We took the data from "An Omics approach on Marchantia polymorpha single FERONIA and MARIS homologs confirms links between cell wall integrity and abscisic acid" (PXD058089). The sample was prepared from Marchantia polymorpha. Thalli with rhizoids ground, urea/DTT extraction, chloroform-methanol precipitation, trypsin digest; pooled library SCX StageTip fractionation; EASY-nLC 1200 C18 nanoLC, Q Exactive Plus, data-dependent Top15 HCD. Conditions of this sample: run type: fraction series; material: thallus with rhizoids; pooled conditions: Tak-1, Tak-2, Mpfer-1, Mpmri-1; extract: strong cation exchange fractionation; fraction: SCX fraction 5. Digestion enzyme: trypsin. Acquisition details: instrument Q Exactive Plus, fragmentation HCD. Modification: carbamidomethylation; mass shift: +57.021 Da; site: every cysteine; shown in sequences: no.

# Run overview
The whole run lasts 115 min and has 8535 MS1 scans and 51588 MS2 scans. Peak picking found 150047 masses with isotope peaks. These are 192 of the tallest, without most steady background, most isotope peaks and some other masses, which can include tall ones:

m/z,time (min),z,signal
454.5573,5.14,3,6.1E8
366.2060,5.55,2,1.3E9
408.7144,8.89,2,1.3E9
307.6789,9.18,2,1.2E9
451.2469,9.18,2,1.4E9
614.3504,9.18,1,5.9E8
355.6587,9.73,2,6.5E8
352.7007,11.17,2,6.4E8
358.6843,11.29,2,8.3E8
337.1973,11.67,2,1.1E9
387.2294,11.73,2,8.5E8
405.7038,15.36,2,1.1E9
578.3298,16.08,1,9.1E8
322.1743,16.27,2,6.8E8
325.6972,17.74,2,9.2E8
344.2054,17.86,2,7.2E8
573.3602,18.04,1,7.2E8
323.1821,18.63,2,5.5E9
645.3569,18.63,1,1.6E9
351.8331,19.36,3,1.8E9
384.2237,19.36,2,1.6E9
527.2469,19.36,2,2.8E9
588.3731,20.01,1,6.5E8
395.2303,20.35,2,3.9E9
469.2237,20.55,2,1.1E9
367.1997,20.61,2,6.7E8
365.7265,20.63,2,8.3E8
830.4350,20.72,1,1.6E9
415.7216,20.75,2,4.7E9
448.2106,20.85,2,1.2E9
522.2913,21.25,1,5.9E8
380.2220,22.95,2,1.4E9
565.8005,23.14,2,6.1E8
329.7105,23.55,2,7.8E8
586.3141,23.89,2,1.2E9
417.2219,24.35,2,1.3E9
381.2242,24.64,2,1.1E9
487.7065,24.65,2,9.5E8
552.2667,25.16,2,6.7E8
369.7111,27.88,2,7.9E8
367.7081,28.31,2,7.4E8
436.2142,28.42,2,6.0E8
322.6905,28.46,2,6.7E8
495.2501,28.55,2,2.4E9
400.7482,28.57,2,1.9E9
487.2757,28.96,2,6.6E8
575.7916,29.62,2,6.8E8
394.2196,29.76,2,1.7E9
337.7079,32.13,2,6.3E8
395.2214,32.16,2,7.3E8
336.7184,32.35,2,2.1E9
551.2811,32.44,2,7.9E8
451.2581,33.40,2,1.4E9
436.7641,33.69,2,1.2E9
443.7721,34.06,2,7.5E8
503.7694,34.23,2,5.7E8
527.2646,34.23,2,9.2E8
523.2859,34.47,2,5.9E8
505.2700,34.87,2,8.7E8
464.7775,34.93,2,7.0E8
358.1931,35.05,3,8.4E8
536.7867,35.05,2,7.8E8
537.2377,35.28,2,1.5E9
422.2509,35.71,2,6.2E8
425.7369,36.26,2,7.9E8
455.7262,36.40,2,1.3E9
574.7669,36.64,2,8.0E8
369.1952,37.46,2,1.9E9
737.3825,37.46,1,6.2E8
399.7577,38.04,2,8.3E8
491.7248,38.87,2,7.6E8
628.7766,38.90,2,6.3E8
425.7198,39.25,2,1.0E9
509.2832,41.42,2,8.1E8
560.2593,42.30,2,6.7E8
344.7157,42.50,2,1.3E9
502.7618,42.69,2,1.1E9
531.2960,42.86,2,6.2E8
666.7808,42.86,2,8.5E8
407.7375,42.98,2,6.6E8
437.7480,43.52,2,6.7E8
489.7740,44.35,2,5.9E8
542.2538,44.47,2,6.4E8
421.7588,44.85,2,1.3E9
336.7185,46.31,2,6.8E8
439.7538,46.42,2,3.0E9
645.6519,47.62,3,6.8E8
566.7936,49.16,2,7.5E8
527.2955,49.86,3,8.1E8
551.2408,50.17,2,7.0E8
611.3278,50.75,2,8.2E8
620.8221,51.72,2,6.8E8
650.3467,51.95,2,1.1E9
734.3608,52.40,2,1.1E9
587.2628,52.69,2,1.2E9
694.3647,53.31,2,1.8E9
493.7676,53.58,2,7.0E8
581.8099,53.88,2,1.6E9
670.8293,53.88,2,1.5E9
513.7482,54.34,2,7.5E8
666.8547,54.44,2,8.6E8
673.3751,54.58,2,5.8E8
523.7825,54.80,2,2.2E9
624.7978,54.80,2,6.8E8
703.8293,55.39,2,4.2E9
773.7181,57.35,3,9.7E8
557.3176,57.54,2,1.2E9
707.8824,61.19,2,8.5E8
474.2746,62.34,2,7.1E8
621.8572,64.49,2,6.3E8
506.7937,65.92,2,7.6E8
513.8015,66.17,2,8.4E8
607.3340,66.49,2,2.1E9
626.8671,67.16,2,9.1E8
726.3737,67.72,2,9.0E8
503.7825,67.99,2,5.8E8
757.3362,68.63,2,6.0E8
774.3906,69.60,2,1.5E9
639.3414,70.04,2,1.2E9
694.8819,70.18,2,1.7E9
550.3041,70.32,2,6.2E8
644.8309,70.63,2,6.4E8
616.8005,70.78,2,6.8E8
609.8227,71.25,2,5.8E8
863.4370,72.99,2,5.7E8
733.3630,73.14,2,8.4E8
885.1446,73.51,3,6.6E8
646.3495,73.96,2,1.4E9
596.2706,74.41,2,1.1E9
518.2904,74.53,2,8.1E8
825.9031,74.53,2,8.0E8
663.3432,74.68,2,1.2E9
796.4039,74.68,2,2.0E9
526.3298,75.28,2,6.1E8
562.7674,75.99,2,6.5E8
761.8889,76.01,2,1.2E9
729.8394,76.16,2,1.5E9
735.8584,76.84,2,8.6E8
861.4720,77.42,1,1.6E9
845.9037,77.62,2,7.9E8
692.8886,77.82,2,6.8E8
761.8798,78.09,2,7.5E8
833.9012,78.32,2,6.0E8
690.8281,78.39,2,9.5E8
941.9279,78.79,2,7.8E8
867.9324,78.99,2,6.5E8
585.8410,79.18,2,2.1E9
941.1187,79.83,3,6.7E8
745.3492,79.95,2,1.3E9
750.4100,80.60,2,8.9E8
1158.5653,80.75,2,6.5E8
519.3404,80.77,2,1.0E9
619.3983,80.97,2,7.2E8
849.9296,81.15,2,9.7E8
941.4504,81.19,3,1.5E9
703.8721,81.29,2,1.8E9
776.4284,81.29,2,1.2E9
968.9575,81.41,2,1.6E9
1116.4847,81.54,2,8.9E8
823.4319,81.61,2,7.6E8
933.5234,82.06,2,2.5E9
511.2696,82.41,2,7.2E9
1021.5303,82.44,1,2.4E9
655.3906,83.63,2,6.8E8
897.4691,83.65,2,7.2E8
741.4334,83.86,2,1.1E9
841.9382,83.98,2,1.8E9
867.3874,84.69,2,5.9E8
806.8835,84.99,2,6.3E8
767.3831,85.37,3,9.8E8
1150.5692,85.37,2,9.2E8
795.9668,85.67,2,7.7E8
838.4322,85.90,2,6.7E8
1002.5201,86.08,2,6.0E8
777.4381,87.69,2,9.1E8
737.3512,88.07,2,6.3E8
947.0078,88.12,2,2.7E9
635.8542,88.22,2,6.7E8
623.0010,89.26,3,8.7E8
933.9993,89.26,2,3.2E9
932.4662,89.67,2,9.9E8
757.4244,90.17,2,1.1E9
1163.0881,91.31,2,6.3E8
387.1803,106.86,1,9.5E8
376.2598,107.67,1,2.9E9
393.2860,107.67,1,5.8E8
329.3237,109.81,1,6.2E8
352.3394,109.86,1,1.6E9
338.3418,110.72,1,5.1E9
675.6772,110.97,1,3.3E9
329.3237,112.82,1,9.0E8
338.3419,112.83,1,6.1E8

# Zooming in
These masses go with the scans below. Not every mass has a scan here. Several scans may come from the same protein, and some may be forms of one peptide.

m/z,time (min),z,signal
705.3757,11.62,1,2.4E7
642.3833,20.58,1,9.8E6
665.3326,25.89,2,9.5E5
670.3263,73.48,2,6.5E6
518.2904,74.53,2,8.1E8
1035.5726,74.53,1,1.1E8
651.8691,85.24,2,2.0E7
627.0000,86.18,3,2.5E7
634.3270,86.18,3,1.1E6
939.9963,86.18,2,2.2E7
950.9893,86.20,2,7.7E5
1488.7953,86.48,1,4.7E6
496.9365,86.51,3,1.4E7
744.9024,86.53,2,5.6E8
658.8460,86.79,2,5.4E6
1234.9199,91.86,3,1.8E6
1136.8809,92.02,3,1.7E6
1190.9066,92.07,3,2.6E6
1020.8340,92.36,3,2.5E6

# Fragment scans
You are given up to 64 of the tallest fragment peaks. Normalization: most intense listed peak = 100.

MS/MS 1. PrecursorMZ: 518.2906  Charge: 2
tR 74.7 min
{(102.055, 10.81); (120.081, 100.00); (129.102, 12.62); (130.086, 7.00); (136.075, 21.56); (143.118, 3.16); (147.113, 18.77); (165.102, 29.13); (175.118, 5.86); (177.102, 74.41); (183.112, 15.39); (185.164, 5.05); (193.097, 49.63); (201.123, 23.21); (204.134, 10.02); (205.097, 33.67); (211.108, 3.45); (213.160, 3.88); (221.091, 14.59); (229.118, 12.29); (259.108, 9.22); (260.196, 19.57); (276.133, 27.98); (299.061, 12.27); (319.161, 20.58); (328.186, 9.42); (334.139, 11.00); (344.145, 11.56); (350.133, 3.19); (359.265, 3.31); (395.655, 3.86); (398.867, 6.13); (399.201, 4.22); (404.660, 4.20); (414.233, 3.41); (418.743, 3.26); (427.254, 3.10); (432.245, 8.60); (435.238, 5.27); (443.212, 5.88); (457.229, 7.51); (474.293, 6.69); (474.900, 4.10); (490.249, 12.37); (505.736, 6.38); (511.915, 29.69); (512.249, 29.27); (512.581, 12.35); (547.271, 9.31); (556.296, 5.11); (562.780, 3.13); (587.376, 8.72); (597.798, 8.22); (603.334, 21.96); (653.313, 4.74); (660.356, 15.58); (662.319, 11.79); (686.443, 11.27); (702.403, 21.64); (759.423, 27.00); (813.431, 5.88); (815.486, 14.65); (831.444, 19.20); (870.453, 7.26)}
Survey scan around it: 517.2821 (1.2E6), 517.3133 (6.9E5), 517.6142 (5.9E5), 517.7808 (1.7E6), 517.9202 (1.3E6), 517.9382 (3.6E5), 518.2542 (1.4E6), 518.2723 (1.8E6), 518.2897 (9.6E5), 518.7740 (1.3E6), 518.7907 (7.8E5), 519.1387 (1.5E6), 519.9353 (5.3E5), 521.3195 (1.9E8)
Annotation:
102.055: immonium E
129.102: y1-H2O
130.086: y1-NH3
136.075: immonium Y
147.113: y1
193.097: a2
221.091: b2
260.196: y2
350.133: b3
359.265: y3
474.293: y4
587.376: y5
686.443: y6
815.486: y7
Proposed peptides: {"GYEVIDVIK": "99%"}
From: Peroxidase (AXG93_2956s1350, A0A176WD29)

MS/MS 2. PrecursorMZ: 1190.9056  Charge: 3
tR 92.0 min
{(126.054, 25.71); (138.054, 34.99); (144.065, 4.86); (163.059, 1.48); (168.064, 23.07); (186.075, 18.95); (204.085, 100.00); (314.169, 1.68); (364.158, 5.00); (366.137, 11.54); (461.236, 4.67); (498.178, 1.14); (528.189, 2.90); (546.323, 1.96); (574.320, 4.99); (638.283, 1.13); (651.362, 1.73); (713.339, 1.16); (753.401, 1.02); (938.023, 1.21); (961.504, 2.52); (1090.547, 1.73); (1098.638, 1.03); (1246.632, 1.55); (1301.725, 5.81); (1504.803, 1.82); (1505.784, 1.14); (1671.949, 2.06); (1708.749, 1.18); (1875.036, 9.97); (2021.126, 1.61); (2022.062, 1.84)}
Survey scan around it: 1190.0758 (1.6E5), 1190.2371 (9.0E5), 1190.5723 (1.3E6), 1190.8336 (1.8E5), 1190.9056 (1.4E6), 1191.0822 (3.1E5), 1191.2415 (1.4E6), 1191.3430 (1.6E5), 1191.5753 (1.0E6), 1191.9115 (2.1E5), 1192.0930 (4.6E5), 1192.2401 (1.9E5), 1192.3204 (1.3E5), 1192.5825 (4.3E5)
Annotation:
138.054: ox HexNAc fragment
144.065: ox HexNAc fragment
168.064: ox HexNAc-2H2O
186.075: ox HexNAc-H2O
204.085: ox HexNAc
314.169: b3
366.137: ox HexHexNAc
461.236: b4
528.189: ox Hex2HexNAc
574.320: b5
938.023: Y1^2
1098.638: y11
1671.949: Y0
1875.036: Y1
2021.126: Y1+Fuc
Proposed peptides: {"ALEFLPGANLTATLLK plus an N-glycan near 1899 Da; its composition is open": "90%"}
From: Peroxidase (AXG93_2956s1350, A0A176WD29)

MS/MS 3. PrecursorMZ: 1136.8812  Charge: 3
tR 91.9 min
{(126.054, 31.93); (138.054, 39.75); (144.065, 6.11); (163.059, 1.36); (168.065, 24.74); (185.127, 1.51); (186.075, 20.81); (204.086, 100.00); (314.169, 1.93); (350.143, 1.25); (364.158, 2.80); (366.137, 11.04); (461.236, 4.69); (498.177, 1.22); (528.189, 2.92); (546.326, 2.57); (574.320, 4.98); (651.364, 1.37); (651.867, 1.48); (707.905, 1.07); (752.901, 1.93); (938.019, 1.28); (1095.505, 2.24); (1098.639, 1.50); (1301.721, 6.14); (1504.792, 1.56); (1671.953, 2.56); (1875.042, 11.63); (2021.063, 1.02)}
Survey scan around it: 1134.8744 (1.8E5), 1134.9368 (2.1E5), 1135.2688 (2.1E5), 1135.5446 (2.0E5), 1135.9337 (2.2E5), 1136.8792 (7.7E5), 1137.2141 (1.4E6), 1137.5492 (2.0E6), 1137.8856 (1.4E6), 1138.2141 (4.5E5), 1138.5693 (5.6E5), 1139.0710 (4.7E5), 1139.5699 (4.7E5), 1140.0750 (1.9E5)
Annotation:
138.054: ox HexNAc fragment
144.065: ox HexNAc fragment
168.065: ox HexNAc-2H2O
185.127: b2
186.075: ox HexNAc-H2O
204.086: ox HexNAc
314.169: b3
366.137: ox HexHexNAc
461.236: b4
528.189: ox Hex2HexNAc
546.326: a5
574.320: b5
938.019: Y1^2
1098.639: y11
1671.953: Y0
1875.042: Y1
Proposed peptides: {"ALEFLPGANLTATLLK with an N-glycan of about 1737 Da, composition not settled": "90%"}
From: Peroxidase (AXG93_2956s1350, A0A176WD29)

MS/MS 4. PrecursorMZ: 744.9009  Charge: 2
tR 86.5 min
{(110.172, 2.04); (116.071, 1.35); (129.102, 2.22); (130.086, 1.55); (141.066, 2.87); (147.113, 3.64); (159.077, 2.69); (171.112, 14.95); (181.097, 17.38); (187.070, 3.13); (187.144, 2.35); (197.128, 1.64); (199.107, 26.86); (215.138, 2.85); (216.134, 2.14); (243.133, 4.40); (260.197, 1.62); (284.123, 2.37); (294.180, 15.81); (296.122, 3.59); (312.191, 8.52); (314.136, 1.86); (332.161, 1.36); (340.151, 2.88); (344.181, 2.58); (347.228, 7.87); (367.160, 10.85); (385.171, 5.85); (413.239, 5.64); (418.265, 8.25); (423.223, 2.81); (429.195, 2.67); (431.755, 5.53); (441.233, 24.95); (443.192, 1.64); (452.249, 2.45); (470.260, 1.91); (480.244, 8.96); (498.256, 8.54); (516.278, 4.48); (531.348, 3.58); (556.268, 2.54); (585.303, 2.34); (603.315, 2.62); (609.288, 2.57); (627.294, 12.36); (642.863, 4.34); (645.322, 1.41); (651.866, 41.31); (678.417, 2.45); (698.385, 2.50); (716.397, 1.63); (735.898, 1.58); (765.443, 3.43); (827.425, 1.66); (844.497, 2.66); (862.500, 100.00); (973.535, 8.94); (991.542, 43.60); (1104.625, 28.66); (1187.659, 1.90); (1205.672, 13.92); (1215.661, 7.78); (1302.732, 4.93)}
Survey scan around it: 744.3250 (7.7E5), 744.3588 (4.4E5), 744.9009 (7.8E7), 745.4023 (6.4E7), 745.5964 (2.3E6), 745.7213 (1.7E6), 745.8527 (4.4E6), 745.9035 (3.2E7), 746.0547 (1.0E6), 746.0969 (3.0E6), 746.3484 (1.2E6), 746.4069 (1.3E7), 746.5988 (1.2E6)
Annotation:
129.102: y1-H2O
130.086: y1-NH3
147.113: y1
159.077: a2
171.112: internal PT-CO
181.097: internal PT-H2O
187.070: b2
187.144: internal TL-CO
197.128: internal TL-H2O
199.107: internal PT
215.138: internal TL
243.133: internal LE
260.197: y2
284.123: b3
294.180: internal PTL-H2O
296.122: internal DPT-H2O
312.191: internal PTL
314.136: internal DPT
332.161: internal PSF
344.181: internal TLE
347.228: y3
367.160: b4-H2O
385.171: b4
418.265: y4
431.755: y8^2
441.233: internal PTLE
470.260: a5
480.244: b5-H2O
498.256: b5
516.278: internal PSFLA
531.348: y5
603.315: internal PSFLAS
609.288: b6-H2O
627.294: b6
642.863: y12-H2O^2
651.866: y12^2
678.417: y6
735.898: prec-H2O^2
765.443: y7
844.497: y8-H2O
862.500: y8
973.535: y9-H2O
991.542: y9
1104.625: y10
1187.659: y11-H2O
1205.672: y11
1302.732: y12
Proposed peptides: {"ADPTLEPSFLASLK": "99%"}
From: Peroxidase (AXG93_2956s1350, A0A176WD29)

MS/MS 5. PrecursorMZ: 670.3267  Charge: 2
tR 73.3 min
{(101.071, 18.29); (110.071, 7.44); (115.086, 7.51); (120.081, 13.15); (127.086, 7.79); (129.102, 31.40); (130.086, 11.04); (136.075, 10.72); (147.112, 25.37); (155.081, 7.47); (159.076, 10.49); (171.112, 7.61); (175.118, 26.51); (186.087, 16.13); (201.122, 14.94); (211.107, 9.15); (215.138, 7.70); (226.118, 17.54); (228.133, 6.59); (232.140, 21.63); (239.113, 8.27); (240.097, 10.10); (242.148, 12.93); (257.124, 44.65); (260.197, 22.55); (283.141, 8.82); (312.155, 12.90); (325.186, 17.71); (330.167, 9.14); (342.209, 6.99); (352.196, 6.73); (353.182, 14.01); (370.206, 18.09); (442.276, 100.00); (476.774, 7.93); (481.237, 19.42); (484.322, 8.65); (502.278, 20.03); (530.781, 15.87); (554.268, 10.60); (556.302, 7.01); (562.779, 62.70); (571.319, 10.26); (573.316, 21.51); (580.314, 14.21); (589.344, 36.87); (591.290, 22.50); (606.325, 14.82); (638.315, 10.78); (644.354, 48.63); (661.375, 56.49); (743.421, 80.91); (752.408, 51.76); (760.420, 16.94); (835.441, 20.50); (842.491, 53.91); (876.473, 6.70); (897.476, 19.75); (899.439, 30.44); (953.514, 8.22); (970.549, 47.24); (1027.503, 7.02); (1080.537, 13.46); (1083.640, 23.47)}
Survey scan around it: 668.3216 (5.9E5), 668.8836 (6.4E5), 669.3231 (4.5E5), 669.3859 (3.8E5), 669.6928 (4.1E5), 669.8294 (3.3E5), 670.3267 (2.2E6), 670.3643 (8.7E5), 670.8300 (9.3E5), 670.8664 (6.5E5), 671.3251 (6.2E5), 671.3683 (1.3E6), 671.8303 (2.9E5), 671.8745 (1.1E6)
Annotation:
101.071: immonium Q
120.081: immonium F
136.075: immonium Y
159.076: b2
175.118: y1
232.140: y2
283.141: internal GPQ
442.276: y4
530.781: y9-CH4SO^2
554.268: y9-NH3^2
562.779: y9^2
589.344: y5
591.290: y10^2
752.408: y6
835.441: y7-CH4SO
899.439: y7
1027.503: y8
Proposed peptides: {"TGGPQM[Oxidation]YFPLGR": "99%"}
From: Peroxidase (AXG93_2956s1350, A0A176WD29)
Looks chimeric with: QGALQVVAAPMVR (2+, m/z 670.38): b2 186.087, b3 257.124, b4 370.206, y4 502.278, y5 573.316, y6 644.354, y7 743.421, y8 842.491, y9 970.549

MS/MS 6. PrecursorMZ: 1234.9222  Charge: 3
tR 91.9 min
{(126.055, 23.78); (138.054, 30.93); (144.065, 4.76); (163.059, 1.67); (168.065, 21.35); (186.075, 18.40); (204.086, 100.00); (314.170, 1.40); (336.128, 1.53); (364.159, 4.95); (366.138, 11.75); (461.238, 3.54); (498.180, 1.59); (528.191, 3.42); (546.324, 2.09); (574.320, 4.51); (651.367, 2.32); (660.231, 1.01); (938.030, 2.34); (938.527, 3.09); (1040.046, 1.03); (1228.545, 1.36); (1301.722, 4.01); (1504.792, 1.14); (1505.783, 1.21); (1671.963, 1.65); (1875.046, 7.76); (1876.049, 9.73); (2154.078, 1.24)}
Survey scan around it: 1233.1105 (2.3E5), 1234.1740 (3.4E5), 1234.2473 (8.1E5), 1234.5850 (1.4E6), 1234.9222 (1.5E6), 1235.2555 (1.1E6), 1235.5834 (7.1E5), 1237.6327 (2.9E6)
Annotation:
138.054: ox HexNAc fragment
144.065: ox HexNAc fragment
168.065: ox HexNAc-2H2O
186.075: ox HexNAc-H2O
204.086: ox HexNAc
314.170: b3
366.138: ox HexHexNAc
461.238: b4
528.191: ox Hex2HexNAc
546.324: a5
574.320: b5
938.030: Y1^2
938.527: Y1^2+i
1671.963: Y0
1875.046: Y1
1876.049: Y1+i
Proposed peptides: {"ALEFLPGANLTATLLK plus an N-glycan near 2029 Da; its composition is open, taking the precursor as the M+2 isotope peak": "90%"}
From: Peroxidase (AXG93_2956s1350, A0A176WD29)

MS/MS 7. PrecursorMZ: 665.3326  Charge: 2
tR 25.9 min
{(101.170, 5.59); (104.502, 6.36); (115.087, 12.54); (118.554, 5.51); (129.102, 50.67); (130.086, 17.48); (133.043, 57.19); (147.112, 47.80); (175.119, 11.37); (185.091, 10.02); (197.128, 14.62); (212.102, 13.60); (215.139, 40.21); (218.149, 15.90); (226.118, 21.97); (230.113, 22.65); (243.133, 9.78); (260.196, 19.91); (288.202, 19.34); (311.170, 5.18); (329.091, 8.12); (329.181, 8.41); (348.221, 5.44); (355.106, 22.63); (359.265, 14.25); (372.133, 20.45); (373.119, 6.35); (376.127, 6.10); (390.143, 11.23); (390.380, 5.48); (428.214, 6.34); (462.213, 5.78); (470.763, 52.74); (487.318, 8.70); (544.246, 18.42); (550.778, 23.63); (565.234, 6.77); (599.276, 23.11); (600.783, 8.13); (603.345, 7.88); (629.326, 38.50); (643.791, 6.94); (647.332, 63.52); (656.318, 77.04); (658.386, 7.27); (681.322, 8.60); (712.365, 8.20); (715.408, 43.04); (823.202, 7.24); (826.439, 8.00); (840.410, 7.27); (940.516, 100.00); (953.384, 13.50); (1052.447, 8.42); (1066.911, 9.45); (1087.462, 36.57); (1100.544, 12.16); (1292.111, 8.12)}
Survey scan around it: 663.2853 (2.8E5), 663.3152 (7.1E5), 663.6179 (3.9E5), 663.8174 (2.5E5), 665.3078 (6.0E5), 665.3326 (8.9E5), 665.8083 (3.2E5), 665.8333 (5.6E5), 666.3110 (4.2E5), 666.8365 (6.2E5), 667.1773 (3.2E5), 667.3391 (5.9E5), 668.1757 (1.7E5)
Annotation:
129.102: y1-H2O
130.086: y1-NH3
133.043: immonium C(cam)
147.112: y1
212.102: b2-H2O
226.118: internal PQ
230.113: b2
260.196: y2
359.265: y3
372.133: b3-H2O
373.119: b3-NH3
390.143: b3
470.763: y10^2
487.318: y5
550.778: y11^2
658.386: y7
715.408: y8
826.439: y9-NH3
940.516: y10
953.384: b10-H2O
1052.447: b11-H2O
1100.544: y11
Proposed peptides: {"QTCPQGGNGAVLK": "99%"}
From: Peroxidase (AXG93_2956s1350, A0A176WD29)

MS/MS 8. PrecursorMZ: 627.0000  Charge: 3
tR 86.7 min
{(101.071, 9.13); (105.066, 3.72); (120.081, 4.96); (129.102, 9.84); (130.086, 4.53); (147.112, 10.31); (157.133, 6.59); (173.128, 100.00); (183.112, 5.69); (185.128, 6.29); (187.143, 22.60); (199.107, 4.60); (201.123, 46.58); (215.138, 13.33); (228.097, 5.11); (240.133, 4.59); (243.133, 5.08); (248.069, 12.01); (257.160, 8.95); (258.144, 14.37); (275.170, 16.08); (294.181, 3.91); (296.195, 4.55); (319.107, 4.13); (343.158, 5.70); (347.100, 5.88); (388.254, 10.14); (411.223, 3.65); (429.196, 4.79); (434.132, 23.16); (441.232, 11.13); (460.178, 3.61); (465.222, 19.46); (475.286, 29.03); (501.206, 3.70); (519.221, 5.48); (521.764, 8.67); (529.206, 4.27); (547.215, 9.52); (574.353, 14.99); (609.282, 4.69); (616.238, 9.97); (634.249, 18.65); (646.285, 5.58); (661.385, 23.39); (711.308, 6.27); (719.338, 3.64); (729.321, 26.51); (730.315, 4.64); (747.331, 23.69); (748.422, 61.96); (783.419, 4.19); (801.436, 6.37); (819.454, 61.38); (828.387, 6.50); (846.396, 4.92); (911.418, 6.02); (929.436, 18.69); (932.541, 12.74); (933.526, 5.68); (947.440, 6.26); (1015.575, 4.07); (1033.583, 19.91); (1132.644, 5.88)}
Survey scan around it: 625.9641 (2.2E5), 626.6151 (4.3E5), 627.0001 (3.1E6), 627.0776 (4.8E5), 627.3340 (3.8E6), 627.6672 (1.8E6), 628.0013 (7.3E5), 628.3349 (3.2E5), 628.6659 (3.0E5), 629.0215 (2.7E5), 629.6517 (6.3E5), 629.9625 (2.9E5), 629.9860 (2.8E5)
Annotation:
101.071: immonium Q
129.102: y1-H2O
130.086: y1-NH3
147.112: y1
157.133: internal LA-CO
173.128: a2
183.112: b2-H2O
185.128: internal LA
187.143: internal TL-CO
201.123: b2
215.138: internal TL
248.069: internal SC
257.160: y2-H2O
258.144: y2-NH3
275.170: y2
319.107: internal SCA
347.100: internal CAD
388.254: y3
434.132: internal SCAD
475.286: y4
501.206: b5-H2O
519.221: b5
574.353: y5
616.238: b6-H2O
634.249: b6
661.385: y6
719.338: a7
729.321: b7-H2O
747.331: b7
748.422: y7
801.436: y8-H2O
819.454: y8
828.387: b8-H2O
846.396: b8
929.436: b9-H2O
932.541: y9
947.440: b9
1015.575: y10-H2O
1033.583: y10
1132.644: y11
Proposed peptides: {"TVSCADIVTLASSVSIQK": "99%"}
From: Peroxidase (AXG93_2956s1350, A0A176WD29)

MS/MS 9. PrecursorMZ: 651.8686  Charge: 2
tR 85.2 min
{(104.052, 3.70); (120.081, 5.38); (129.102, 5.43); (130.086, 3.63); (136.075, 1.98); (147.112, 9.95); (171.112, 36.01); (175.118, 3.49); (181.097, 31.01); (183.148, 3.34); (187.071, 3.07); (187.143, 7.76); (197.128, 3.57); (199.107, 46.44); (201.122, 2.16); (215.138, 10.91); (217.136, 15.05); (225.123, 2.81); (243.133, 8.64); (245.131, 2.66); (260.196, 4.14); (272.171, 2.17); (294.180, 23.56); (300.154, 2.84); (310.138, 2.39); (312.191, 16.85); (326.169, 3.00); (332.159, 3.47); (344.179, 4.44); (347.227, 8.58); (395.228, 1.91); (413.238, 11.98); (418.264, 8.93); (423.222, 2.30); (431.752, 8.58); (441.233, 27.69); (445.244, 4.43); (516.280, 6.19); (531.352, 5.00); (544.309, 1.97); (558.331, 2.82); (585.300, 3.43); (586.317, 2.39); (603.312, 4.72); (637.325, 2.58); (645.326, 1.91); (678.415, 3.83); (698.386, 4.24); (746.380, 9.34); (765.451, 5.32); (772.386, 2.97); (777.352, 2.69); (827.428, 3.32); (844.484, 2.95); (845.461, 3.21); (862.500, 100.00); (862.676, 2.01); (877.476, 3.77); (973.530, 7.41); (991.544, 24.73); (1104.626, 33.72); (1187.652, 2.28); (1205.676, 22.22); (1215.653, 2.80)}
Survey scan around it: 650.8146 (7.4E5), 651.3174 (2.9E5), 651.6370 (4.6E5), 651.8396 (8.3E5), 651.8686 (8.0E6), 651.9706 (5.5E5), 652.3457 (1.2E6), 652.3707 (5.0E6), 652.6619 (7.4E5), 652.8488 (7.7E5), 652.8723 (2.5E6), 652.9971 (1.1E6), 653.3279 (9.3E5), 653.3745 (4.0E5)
Against scan 4, this peptide measures about 186.06 Da lighter. The peaks in common include scan 4's y5, y6, y7, y8, y8^2, y9, y10 and y11. Moved by the same mass: scan 4's b4 to 199.107 (b2 here), b5 to 312.191 (b3 here), b6 to 441.233 (b4 here).
Annotation:
120.081: immonium F
129.102: y1-H2O
130.086: y1-NH3
147.112: y1
171.112: a2
181.097: b2-H2O
187.143: internal TL-CO
197.128: internal TL-H2O
199.107: b2
201.122: internal SL
215.138: internal TL
225.123: internal LE-H2O
243.133: internal LE
260.196: y2
294.180: b3-H2O
312.191: b3
326.169: internal TLE-H2O
332.159: internal PSF
344.179: internal TLE
347.227: y3
413.238: a4
418.264: y4
423.222: b4-H2O
431.752: y8^2
441.233: b4
445.244: internal PSFL
516.280: internal PSFLA
531.352: y5
544.309: y10-NH3^2
603.312: internal PSFLAS
678.415: y6
765.451: y7
772.386: b7
844.484: y8-H2O
862.500: y8
973.530: y9-H2O
991.544: y9
1104.626: y10
1187.652: y11-H2O
1205.676: y11
Proposed peptides: {"PTLEPSFLASLK": "99%"}
From: Peroxidase (AXG93_2956s1350, A0A176WD29)

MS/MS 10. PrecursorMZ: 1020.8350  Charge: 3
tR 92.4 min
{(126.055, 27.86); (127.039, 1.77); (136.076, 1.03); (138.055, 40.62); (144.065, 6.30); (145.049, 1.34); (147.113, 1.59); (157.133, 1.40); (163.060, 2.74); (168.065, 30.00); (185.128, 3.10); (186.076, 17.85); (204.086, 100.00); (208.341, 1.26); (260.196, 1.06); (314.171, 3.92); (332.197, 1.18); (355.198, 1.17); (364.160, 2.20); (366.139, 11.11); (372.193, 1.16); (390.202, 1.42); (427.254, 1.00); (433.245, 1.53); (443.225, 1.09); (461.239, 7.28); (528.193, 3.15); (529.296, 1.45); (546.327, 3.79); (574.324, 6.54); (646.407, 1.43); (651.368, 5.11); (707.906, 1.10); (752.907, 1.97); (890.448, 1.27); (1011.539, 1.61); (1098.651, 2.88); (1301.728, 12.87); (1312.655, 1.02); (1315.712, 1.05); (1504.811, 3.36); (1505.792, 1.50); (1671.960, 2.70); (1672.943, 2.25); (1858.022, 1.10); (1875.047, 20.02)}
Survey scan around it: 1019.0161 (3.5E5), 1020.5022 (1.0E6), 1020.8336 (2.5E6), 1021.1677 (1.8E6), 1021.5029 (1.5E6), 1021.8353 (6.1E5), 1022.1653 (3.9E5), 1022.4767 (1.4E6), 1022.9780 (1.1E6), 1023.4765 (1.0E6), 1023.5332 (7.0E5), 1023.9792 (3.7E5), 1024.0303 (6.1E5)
Annotation:
138.055: ox HexNAc fragment
144.065: ox HexNAc fragment
147.113: y1
157.133: a2
168.065: ox HexNAc-2H2O
185.128: b2
186.076: ox HexNAc-H2O
204.086: ox HexNAc
260.196: y2
314.171: b3
366.139: ox HexHexNAc
372.193: internal LEF-H2O
390.202: internal LEF
433.245: a4
443.225: b4-H2O
461.239: b4
528.193: ox Hex2HexNAc
546.327: a5
574.324: b5
646.407: y6
1098.651: y11
1671.960: Y0
1875.047: Y1
Proposed peptides: {"ALEFLPGANLTATLLK with an N-glycan of about 1388 Da, composition not settled, taking the precursor as the M+1 isotope peak": "90%"}
From: Peroxidase (AXG93_2956s1350, A0A176WD29)

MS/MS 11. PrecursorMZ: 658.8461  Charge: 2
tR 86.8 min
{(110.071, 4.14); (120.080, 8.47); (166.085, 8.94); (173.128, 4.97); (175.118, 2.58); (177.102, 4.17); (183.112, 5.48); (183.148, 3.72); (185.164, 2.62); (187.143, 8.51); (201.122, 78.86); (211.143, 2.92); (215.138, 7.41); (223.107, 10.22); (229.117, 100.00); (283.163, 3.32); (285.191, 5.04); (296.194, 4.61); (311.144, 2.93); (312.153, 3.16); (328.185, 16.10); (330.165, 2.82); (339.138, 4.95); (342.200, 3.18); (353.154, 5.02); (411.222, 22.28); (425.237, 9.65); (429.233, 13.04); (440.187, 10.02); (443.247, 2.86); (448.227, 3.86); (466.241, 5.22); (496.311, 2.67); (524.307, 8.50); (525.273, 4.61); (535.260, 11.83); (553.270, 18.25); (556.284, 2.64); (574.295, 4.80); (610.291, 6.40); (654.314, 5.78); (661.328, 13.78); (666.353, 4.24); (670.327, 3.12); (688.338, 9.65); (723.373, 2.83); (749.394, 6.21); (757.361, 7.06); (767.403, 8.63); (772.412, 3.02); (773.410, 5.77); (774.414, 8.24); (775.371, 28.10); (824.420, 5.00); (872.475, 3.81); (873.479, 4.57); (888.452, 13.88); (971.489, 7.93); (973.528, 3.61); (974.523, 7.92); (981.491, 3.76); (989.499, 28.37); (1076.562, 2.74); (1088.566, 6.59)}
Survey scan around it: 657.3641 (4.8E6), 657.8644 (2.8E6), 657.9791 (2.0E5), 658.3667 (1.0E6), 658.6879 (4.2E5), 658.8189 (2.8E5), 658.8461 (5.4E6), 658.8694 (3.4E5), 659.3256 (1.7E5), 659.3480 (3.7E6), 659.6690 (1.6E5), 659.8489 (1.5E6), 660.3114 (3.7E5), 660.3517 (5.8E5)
Annotation:
110.071: immonium H
120.080: immonium F
166.085: y1
187.143: internal TL-CO
201.122: a2
215.138: internal TL
223.107: y2
229.117: b2
328.185: b3
339.138: internal SGGH
353.154: internal GGHT
411.222: b4-H2O
429.233: b4
524.307: b5-H2O
556.284: y5-H2O
574.295: y5
670.327: y7-H2O
688.338: y7
757.361: y8-H2O
775.371: y8
888.452: y9
971.489: y10-H2O
981.491: b10
989.499: y10
1076.562: b11-H2O
1088.566: y11
Proposed peptides: {"DLVTLSGGHTLGF": "99%"}
From: Peroxidase (AXG93_2956s1350, A0A176WD29)

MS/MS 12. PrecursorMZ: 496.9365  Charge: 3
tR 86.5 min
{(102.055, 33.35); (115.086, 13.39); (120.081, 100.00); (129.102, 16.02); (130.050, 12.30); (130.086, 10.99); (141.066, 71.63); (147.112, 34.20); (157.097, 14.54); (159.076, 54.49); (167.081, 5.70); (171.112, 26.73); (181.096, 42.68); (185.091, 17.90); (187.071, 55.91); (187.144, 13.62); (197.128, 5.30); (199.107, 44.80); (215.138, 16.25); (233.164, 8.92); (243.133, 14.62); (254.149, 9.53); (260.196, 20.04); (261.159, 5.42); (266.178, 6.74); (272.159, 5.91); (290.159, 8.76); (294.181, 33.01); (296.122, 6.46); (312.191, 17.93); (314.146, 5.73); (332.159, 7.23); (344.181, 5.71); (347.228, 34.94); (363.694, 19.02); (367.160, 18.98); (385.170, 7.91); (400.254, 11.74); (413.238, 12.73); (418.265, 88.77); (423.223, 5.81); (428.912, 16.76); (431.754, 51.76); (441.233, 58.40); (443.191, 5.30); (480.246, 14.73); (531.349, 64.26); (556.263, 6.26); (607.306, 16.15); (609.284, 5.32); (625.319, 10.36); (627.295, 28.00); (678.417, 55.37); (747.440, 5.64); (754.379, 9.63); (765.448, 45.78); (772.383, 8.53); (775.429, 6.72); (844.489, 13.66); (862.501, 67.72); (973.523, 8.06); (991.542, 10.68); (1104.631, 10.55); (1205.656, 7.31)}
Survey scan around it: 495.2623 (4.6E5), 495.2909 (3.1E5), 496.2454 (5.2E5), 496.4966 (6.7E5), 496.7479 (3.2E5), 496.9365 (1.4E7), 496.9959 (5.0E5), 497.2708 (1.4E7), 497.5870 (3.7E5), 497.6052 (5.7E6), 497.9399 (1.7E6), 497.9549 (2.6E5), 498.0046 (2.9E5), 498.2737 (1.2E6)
Same neutral mass as scan 4, in a different charge state and at about the same time. Shared peaks include that scan's y4, y5, y6, y7, y8, y8^2, y9 and y10.
Annotation:
102.055: immonium E
120.081: immonium F
129.102: y1-H2O
130.086: y1-NH3
147.112: y1
157.097: internal PS-CO
159.076: a2
167.081: internal PS-H2O
171.112: internal PT-CO
181.096: internal PT-H2O
185.091: internal PS
187.071: b2
187.144: internal TL-CO
197.128: internal TL-H2O
199.107: internal PT
215.138: internal TL
233.164: internal FL-CO
243.133: internal LE
254.149: internal LAS-H2O
260.196: y2
261.159: internal FL
266.178: y5^2
272.159: internal LAS
294.181: internal PTL-H2O
312.191: internal PTL
332.159: internal PSF
344.181: internal TLE
347.228: y3
367.160: b4-H2O
385.170: b4
400.254: y4-H2O
418.265: y4
431.754: y8^2
441.233: internal PTLE
480.246: b5-H2O
531.349: y5
609.284: b6-H2O
625.319: internal PTLEPS
627.295: b6
678.417: y6
747.440: y7-H2O
765.448: y7
844.489: y8-H2O
862.501: y8
991.542: y9
1104.631: y10
Proposed peptides: {"ADPTLEPSFLASLK": "99%"}
From: Peroxidase (AXG93_2956s1350, A0A176WD29)

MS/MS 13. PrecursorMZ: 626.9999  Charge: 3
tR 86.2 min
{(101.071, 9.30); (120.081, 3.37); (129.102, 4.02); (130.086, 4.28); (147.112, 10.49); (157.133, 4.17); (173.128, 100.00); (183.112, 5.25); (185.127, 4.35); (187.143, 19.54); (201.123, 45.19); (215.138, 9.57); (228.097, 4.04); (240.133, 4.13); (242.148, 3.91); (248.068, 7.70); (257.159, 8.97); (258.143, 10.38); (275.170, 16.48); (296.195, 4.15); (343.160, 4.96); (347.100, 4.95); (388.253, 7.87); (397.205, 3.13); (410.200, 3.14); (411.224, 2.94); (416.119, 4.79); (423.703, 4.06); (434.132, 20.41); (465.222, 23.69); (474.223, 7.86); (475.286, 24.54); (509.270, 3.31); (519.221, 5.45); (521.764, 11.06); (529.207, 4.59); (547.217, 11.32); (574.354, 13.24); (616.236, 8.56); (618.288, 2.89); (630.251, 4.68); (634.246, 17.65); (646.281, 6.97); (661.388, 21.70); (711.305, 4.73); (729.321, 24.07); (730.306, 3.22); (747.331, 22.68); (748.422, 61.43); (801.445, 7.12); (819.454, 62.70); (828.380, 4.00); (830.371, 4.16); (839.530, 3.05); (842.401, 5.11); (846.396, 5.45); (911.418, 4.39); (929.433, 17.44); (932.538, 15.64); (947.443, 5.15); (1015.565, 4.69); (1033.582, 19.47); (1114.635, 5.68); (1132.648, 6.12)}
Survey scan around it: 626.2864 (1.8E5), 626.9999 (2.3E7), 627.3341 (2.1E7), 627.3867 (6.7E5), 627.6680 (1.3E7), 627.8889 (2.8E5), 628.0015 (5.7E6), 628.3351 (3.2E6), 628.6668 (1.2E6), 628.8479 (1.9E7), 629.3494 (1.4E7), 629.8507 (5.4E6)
Same precursor as scan 8. Shared peaks include that scan's y4, y5, y6, y7, y8, y9, y10 and y11.
Annotation:
101.071: immonium Q
129.102: y1-H2O
130.086: y1-NH3
147.112: y1
157.133: internal LA-CO
173.128: a2
183.112: b2-H2O
185.127: internal LA
187.143: internal TL-CO
201.123: b2
215.138: internal TL
242.148: internal IQ
248.068: internal SC
257.159: y2-H2O
258.143: y2-NH3
275.170: y2
347.100: internal CAD
388.253: y3
434.132: internal SCAD
475.286: y4
519.221: b5
574.354: y5
616.236: b6-H2O
634.246: b6
661.388: y6
729.321: b7-H2O
747.331: b7
748.422: y7
801.445: y8-H2O
819.454: y8
846.396: b8
929.433: b9-H2O
932.538: y9
947.443: b9
1015.565: y10-H2O
1033.582: y10
1114.635: y11-H2O
1132.648: y11
Proposed peptides: {"TVSCADIVTLASSVSIQK": "99%"}
From: Peroxidase (AXG93_2956s1350, A0A176WD29)

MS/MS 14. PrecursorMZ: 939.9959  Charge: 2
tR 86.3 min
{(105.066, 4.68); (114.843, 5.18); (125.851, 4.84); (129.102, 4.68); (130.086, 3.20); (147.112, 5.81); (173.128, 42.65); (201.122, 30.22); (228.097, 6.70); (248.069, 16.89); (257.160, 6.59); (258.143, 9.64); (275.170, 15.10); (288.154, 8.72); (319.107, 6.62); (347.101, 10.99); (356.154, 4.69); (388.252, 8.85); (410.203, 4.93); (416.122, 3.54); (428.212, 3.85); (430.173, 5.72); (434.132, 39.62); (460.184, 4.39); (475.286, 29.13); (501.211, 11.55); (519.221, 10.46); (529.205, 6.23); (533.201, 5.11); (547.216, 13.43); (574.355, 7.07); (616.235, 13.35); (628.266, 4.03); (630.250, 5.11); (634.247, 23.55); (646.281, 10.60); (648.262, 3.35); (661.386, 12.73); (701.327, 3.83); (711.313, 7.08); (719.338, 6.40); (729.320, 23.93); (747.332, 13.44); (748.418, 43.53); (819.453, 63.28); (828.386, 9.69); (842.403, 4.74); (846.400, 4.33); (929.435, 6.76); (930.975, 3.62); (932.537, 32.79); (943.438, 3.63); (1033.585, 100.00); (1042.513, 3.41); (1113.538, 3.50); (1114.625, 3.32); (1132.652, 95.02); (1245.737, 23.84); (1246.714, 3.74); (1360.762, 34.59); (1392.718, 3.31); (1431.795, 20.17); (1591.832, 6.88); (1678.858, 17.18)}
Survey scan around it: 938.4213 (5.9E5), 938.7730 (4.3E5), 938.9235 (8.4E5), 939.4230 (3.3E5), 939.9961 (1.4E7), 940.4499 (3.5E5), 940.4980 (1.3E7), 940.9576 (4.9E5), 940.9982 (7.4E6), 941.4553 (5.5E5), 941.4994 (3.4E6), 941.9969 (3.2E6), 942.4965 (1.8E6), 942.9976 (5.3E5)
The same neutral mass as scan 13, at another charge and at about the same time. The peaks in common include that scan's y4, y5, y6, y7, y8, y9, y10 and y11.
Annotation:
129.102: y1-H2O
130.086: y1-NH3
147.112: y1
173.128: a2
201.122: b2
248.069: internal SC
257.160: y2-H2O
258.143: y2-NH3
275.170: y2
288.154: b3
319.107: internal SCA
347.101: internal CAD
388.252: y3
430.173: b4-H2O
434.132: internal SCAD
460.184: internal CADI
475.286: y4
501.211: b5-H2O
519.221: b5
574.355: y5
616.235: b6-H2O
634.247: b6
661.386: y6
719.338: a7
729.320: b7-H2O
747.332: b7
748.418: y7
819.453: y8
828.386: b8-H2O
846.400: b8
929.435: b9-H2O
932.537: y9
1033.585: y10
1042.513: b10-H2O
1132.652: y11
1245.737: y12
1360.762: y13
1431.795: y14
1591.832: y15
1678.858: y16
Proposed peptides: {"TVSCADIVTLASSVSIQK": "99%"}
From: Peroxidase (AXG93_2956s1350, A0A176WD29)

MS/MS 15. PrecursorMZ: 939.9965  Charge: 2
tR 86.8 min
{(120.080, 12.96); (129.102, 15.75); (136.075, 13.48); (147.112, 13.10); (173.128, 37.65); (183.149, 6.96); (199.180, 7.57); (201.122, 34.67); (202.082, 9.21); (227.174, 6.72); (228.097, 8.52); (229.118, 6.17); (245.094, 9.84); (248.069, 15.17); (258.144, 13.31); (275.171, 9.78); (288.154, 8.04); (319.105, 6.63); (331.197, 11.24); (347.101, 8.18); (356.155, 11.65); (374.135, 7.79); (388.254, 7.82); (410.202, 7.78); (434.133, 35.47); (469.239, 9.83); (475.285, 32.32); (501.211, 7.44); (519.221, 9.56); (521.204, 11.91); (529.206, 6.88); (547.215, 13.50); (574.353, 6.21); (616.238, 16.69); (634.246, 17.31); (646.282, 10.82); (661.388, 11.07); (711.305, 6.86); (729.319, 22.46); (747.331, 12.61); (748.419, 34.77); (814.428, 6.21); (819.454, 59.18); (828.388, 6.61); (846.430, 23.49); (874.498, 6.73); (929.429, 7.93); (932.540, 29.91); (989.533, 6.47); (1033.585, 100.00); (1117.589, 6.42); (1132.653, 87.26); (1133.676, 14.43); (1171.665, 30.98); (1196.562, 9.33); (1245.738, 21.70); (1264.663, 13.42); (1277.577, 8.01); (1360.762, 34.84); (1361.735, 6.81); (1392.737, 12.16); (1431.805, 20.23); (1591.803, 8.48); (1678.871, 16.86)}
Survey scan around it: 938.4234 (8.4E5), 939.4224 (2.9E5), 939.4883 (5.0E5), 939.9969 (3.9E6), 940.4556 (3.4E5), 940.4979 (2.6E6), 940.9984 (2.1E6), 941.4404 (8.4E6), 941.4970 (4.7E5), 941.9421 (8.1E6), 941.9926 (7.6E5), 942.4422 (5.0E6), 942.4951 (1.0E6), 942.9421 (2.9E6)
Same neutral mass as scan 8, in a different charge state and at about the same time. The peaks in common include scan 8's y4, y5, y6, y7, y8, y9, y10 and y11.
Annotation:
129.102: y1-H2O
147.112: y1
173.128: a2
201.122: b2
229.118: internal DI
248.069: internal SC
258.144: y2-NH3
275.171: y2
288.154: b3
319.105: internal SCA
347.101: internal CAD
388.254: y3
434.133: internal SCAD
475.285: y4
501.211: b5-H2O
519.221: b5
574.353: y5
616.238: b6-H2O
634.246: b6
661.388: y6
729.319: b7-H2O
747.331: b7
748.419: y7
819.454: y8
828.388: b8-H2O
929.429: b9-H2O
932.540: y9
1033.585: y10
1132.653: y11
1245.738: y12
1360.762: y13
1431.805: y14
1678.871: y16
Proposed peptides: {"TVSCADIVTLASSVSIQK": "99%"}
From: Peroxidase (AXG93_2956s1350, A0A176WD29)

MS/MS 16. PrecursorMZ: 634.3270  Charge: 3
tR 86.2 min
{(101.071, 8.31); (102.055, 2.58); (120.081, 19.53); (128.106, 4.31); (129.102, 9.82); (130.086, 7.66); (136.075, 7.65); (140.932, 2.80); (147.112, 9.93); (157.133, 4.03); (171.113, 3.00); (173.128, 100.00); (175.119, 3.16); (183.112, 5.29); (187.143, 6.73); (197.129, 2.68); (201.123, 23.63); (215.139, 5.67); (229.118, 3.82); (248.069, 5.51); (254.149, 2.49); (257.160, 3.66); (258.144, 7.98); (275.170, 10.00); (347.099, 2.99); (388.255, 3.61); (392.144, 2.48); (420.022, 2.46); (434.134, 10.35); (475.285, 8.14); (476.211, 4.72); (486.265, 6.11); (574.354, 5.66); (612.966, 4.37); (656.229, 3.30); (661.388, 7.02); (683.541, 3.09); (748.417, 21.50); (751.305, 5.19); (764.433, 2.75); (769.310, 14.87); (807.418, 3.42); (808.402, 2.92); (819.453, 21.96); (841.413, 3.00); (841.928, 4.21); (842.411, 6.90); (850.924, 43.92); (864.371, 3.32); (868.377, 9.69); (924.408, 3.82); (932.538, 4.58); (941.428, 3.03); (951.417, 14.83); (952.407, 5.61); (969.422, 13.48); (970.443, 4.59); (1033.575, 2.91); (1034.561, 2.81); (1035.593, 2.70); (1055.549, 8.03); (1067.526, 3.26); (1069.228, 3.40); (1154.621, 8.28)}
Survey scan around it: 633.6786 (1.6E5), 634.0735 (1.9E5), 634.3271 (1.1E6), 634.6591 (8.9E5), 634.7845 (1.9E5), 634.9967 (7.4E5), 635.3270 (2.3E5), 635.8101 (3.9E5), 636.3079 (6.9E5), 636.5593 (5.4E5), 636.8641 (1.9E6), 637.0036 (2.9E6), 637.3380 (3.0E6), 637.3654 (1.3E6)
Against scan 15, this peptide measures about 21.98 Da heavier. The peaks in common include that scan's y3, y4, y5, y6, y7, y8, y9 and y10. Shifted by that mass: that scan's b6 to 656.229, b7 to 769.310.
Annotation:
101.071: immonium Q
129.102: y1-H2O
130.086: y1-NH3
147.112: y1
173.128: a2
183.112: b2-H2O
187.143: internal TL-CO
197.129: internal TL-H2O
201.123: b2
215.139: internal TL
248.069: internal SC
257.160: y2-H2O
258.144: y2-NH3
275.170: y2
388.255: y3
475.285: y4
574.354: y5
656.229: b6
661.388: y6
748.417: y7
751.305: b7-H2O
769.310: b7
819.453: y8
842.411: y16-NH3^2
850.924: y16^2
868.377: b8
932.538: y9
941.428: a9
951.417: b9-H2O
969.422: b9
1033.575: y10
Proposed peptides: {"TVSCADIVTLASSVSIQK with a sodium ion in place of a proton (+21.982 Da) (unlocalised)": "90%"}
From: Peroxidase (AXG93_2956s1350, A0A176WD29)

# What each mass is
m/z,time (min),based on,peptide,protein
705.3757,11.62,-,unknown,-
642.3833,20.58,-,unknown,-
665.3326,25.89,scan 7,QTCPQGGNGAVLK,Peroxidase (A0A176WD29)
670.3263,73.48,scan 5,TGGPQM[Oxidation]YFPLGR,Peroxidase (A0A176WD29)
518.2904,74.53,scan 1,GYEVIDVIK,Peroxidase (A0A176WD29)
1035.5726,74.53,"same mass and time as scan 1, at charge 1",GYEVIDVIK,Peroxidase (A0A176WD29)
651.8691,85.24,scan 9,PTLEPSFLASLK,Peroxidase (A0A176WD29)
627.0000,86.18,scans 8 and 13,TVSCADIVTLASSVSIQK,Peroxidase (A0A176WD29)
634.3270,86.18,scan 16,"TVSCADIVTLASSVSIQK, carrying a sodium ion in place of a proton (+21.982 Da) at an undetermined site",Peroxidase (A0A176WD29)
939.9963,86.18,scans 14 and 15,TVSCADIVTLASSVSIQK,Peroxidase (A0A176WD29)
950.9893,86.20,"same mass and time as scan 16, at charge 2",TVSCADIVTLASSVSIQK with a sodium ion in place of a proton (+21.982 Da); the site is not settled,Peroxidase (A0A176WD29)
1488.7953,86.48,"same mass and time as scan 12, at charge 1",ADPTLEPSFLASLK,Peroxidase (A0A176WD29)
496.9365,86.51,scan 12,ADPTLEPSFLASLK,Peroxidase (A0A176WD29)
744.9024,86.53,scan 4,ADPTLEPSFLASLK,Peroxidase (A0A176WD29)
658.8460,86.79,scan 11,DLVTLSGGHTLGF,Peroxidase (A0A176WD29)
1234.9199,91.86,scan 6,"ALEFLPGANLTATLLK, glycosylated (about 2029 Da of glycan, composition uncertain), taking the precursor as the M+2 isotope peak",Peroxidase (A0A176WD29)
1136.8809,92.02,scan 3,ALEFLPGANLTATLLK plus an N-glycan near 1737 Da; its composition is open,Peroxidase (A0A176WD29)
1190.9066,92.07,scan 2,"ALEFLPGANLTATLLK, glycosylated (about 1899 Da of glycan, composition uncertain)",Peroxidase (A0A176WD29)
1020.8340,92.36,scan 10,"ALEFLPGANLTATLLK carrying about 1388 Da of N-glycan of unsettled composition, taking the precursor as the M+1 isotope peak",Peroxidase (A0A176WD29)

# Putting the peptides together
- Scans 1, 2, 3, 4, 5, 6, 7, 8, 9, 10, 11, 12, 13, 14, 15 and 16: 8 peptides of Peroxidase (AXG93_2956s1350, A0A176WD29). These scans cover residues 108-116, 126-155, 166-181, 193-205 and 224-250 of its 348 residues.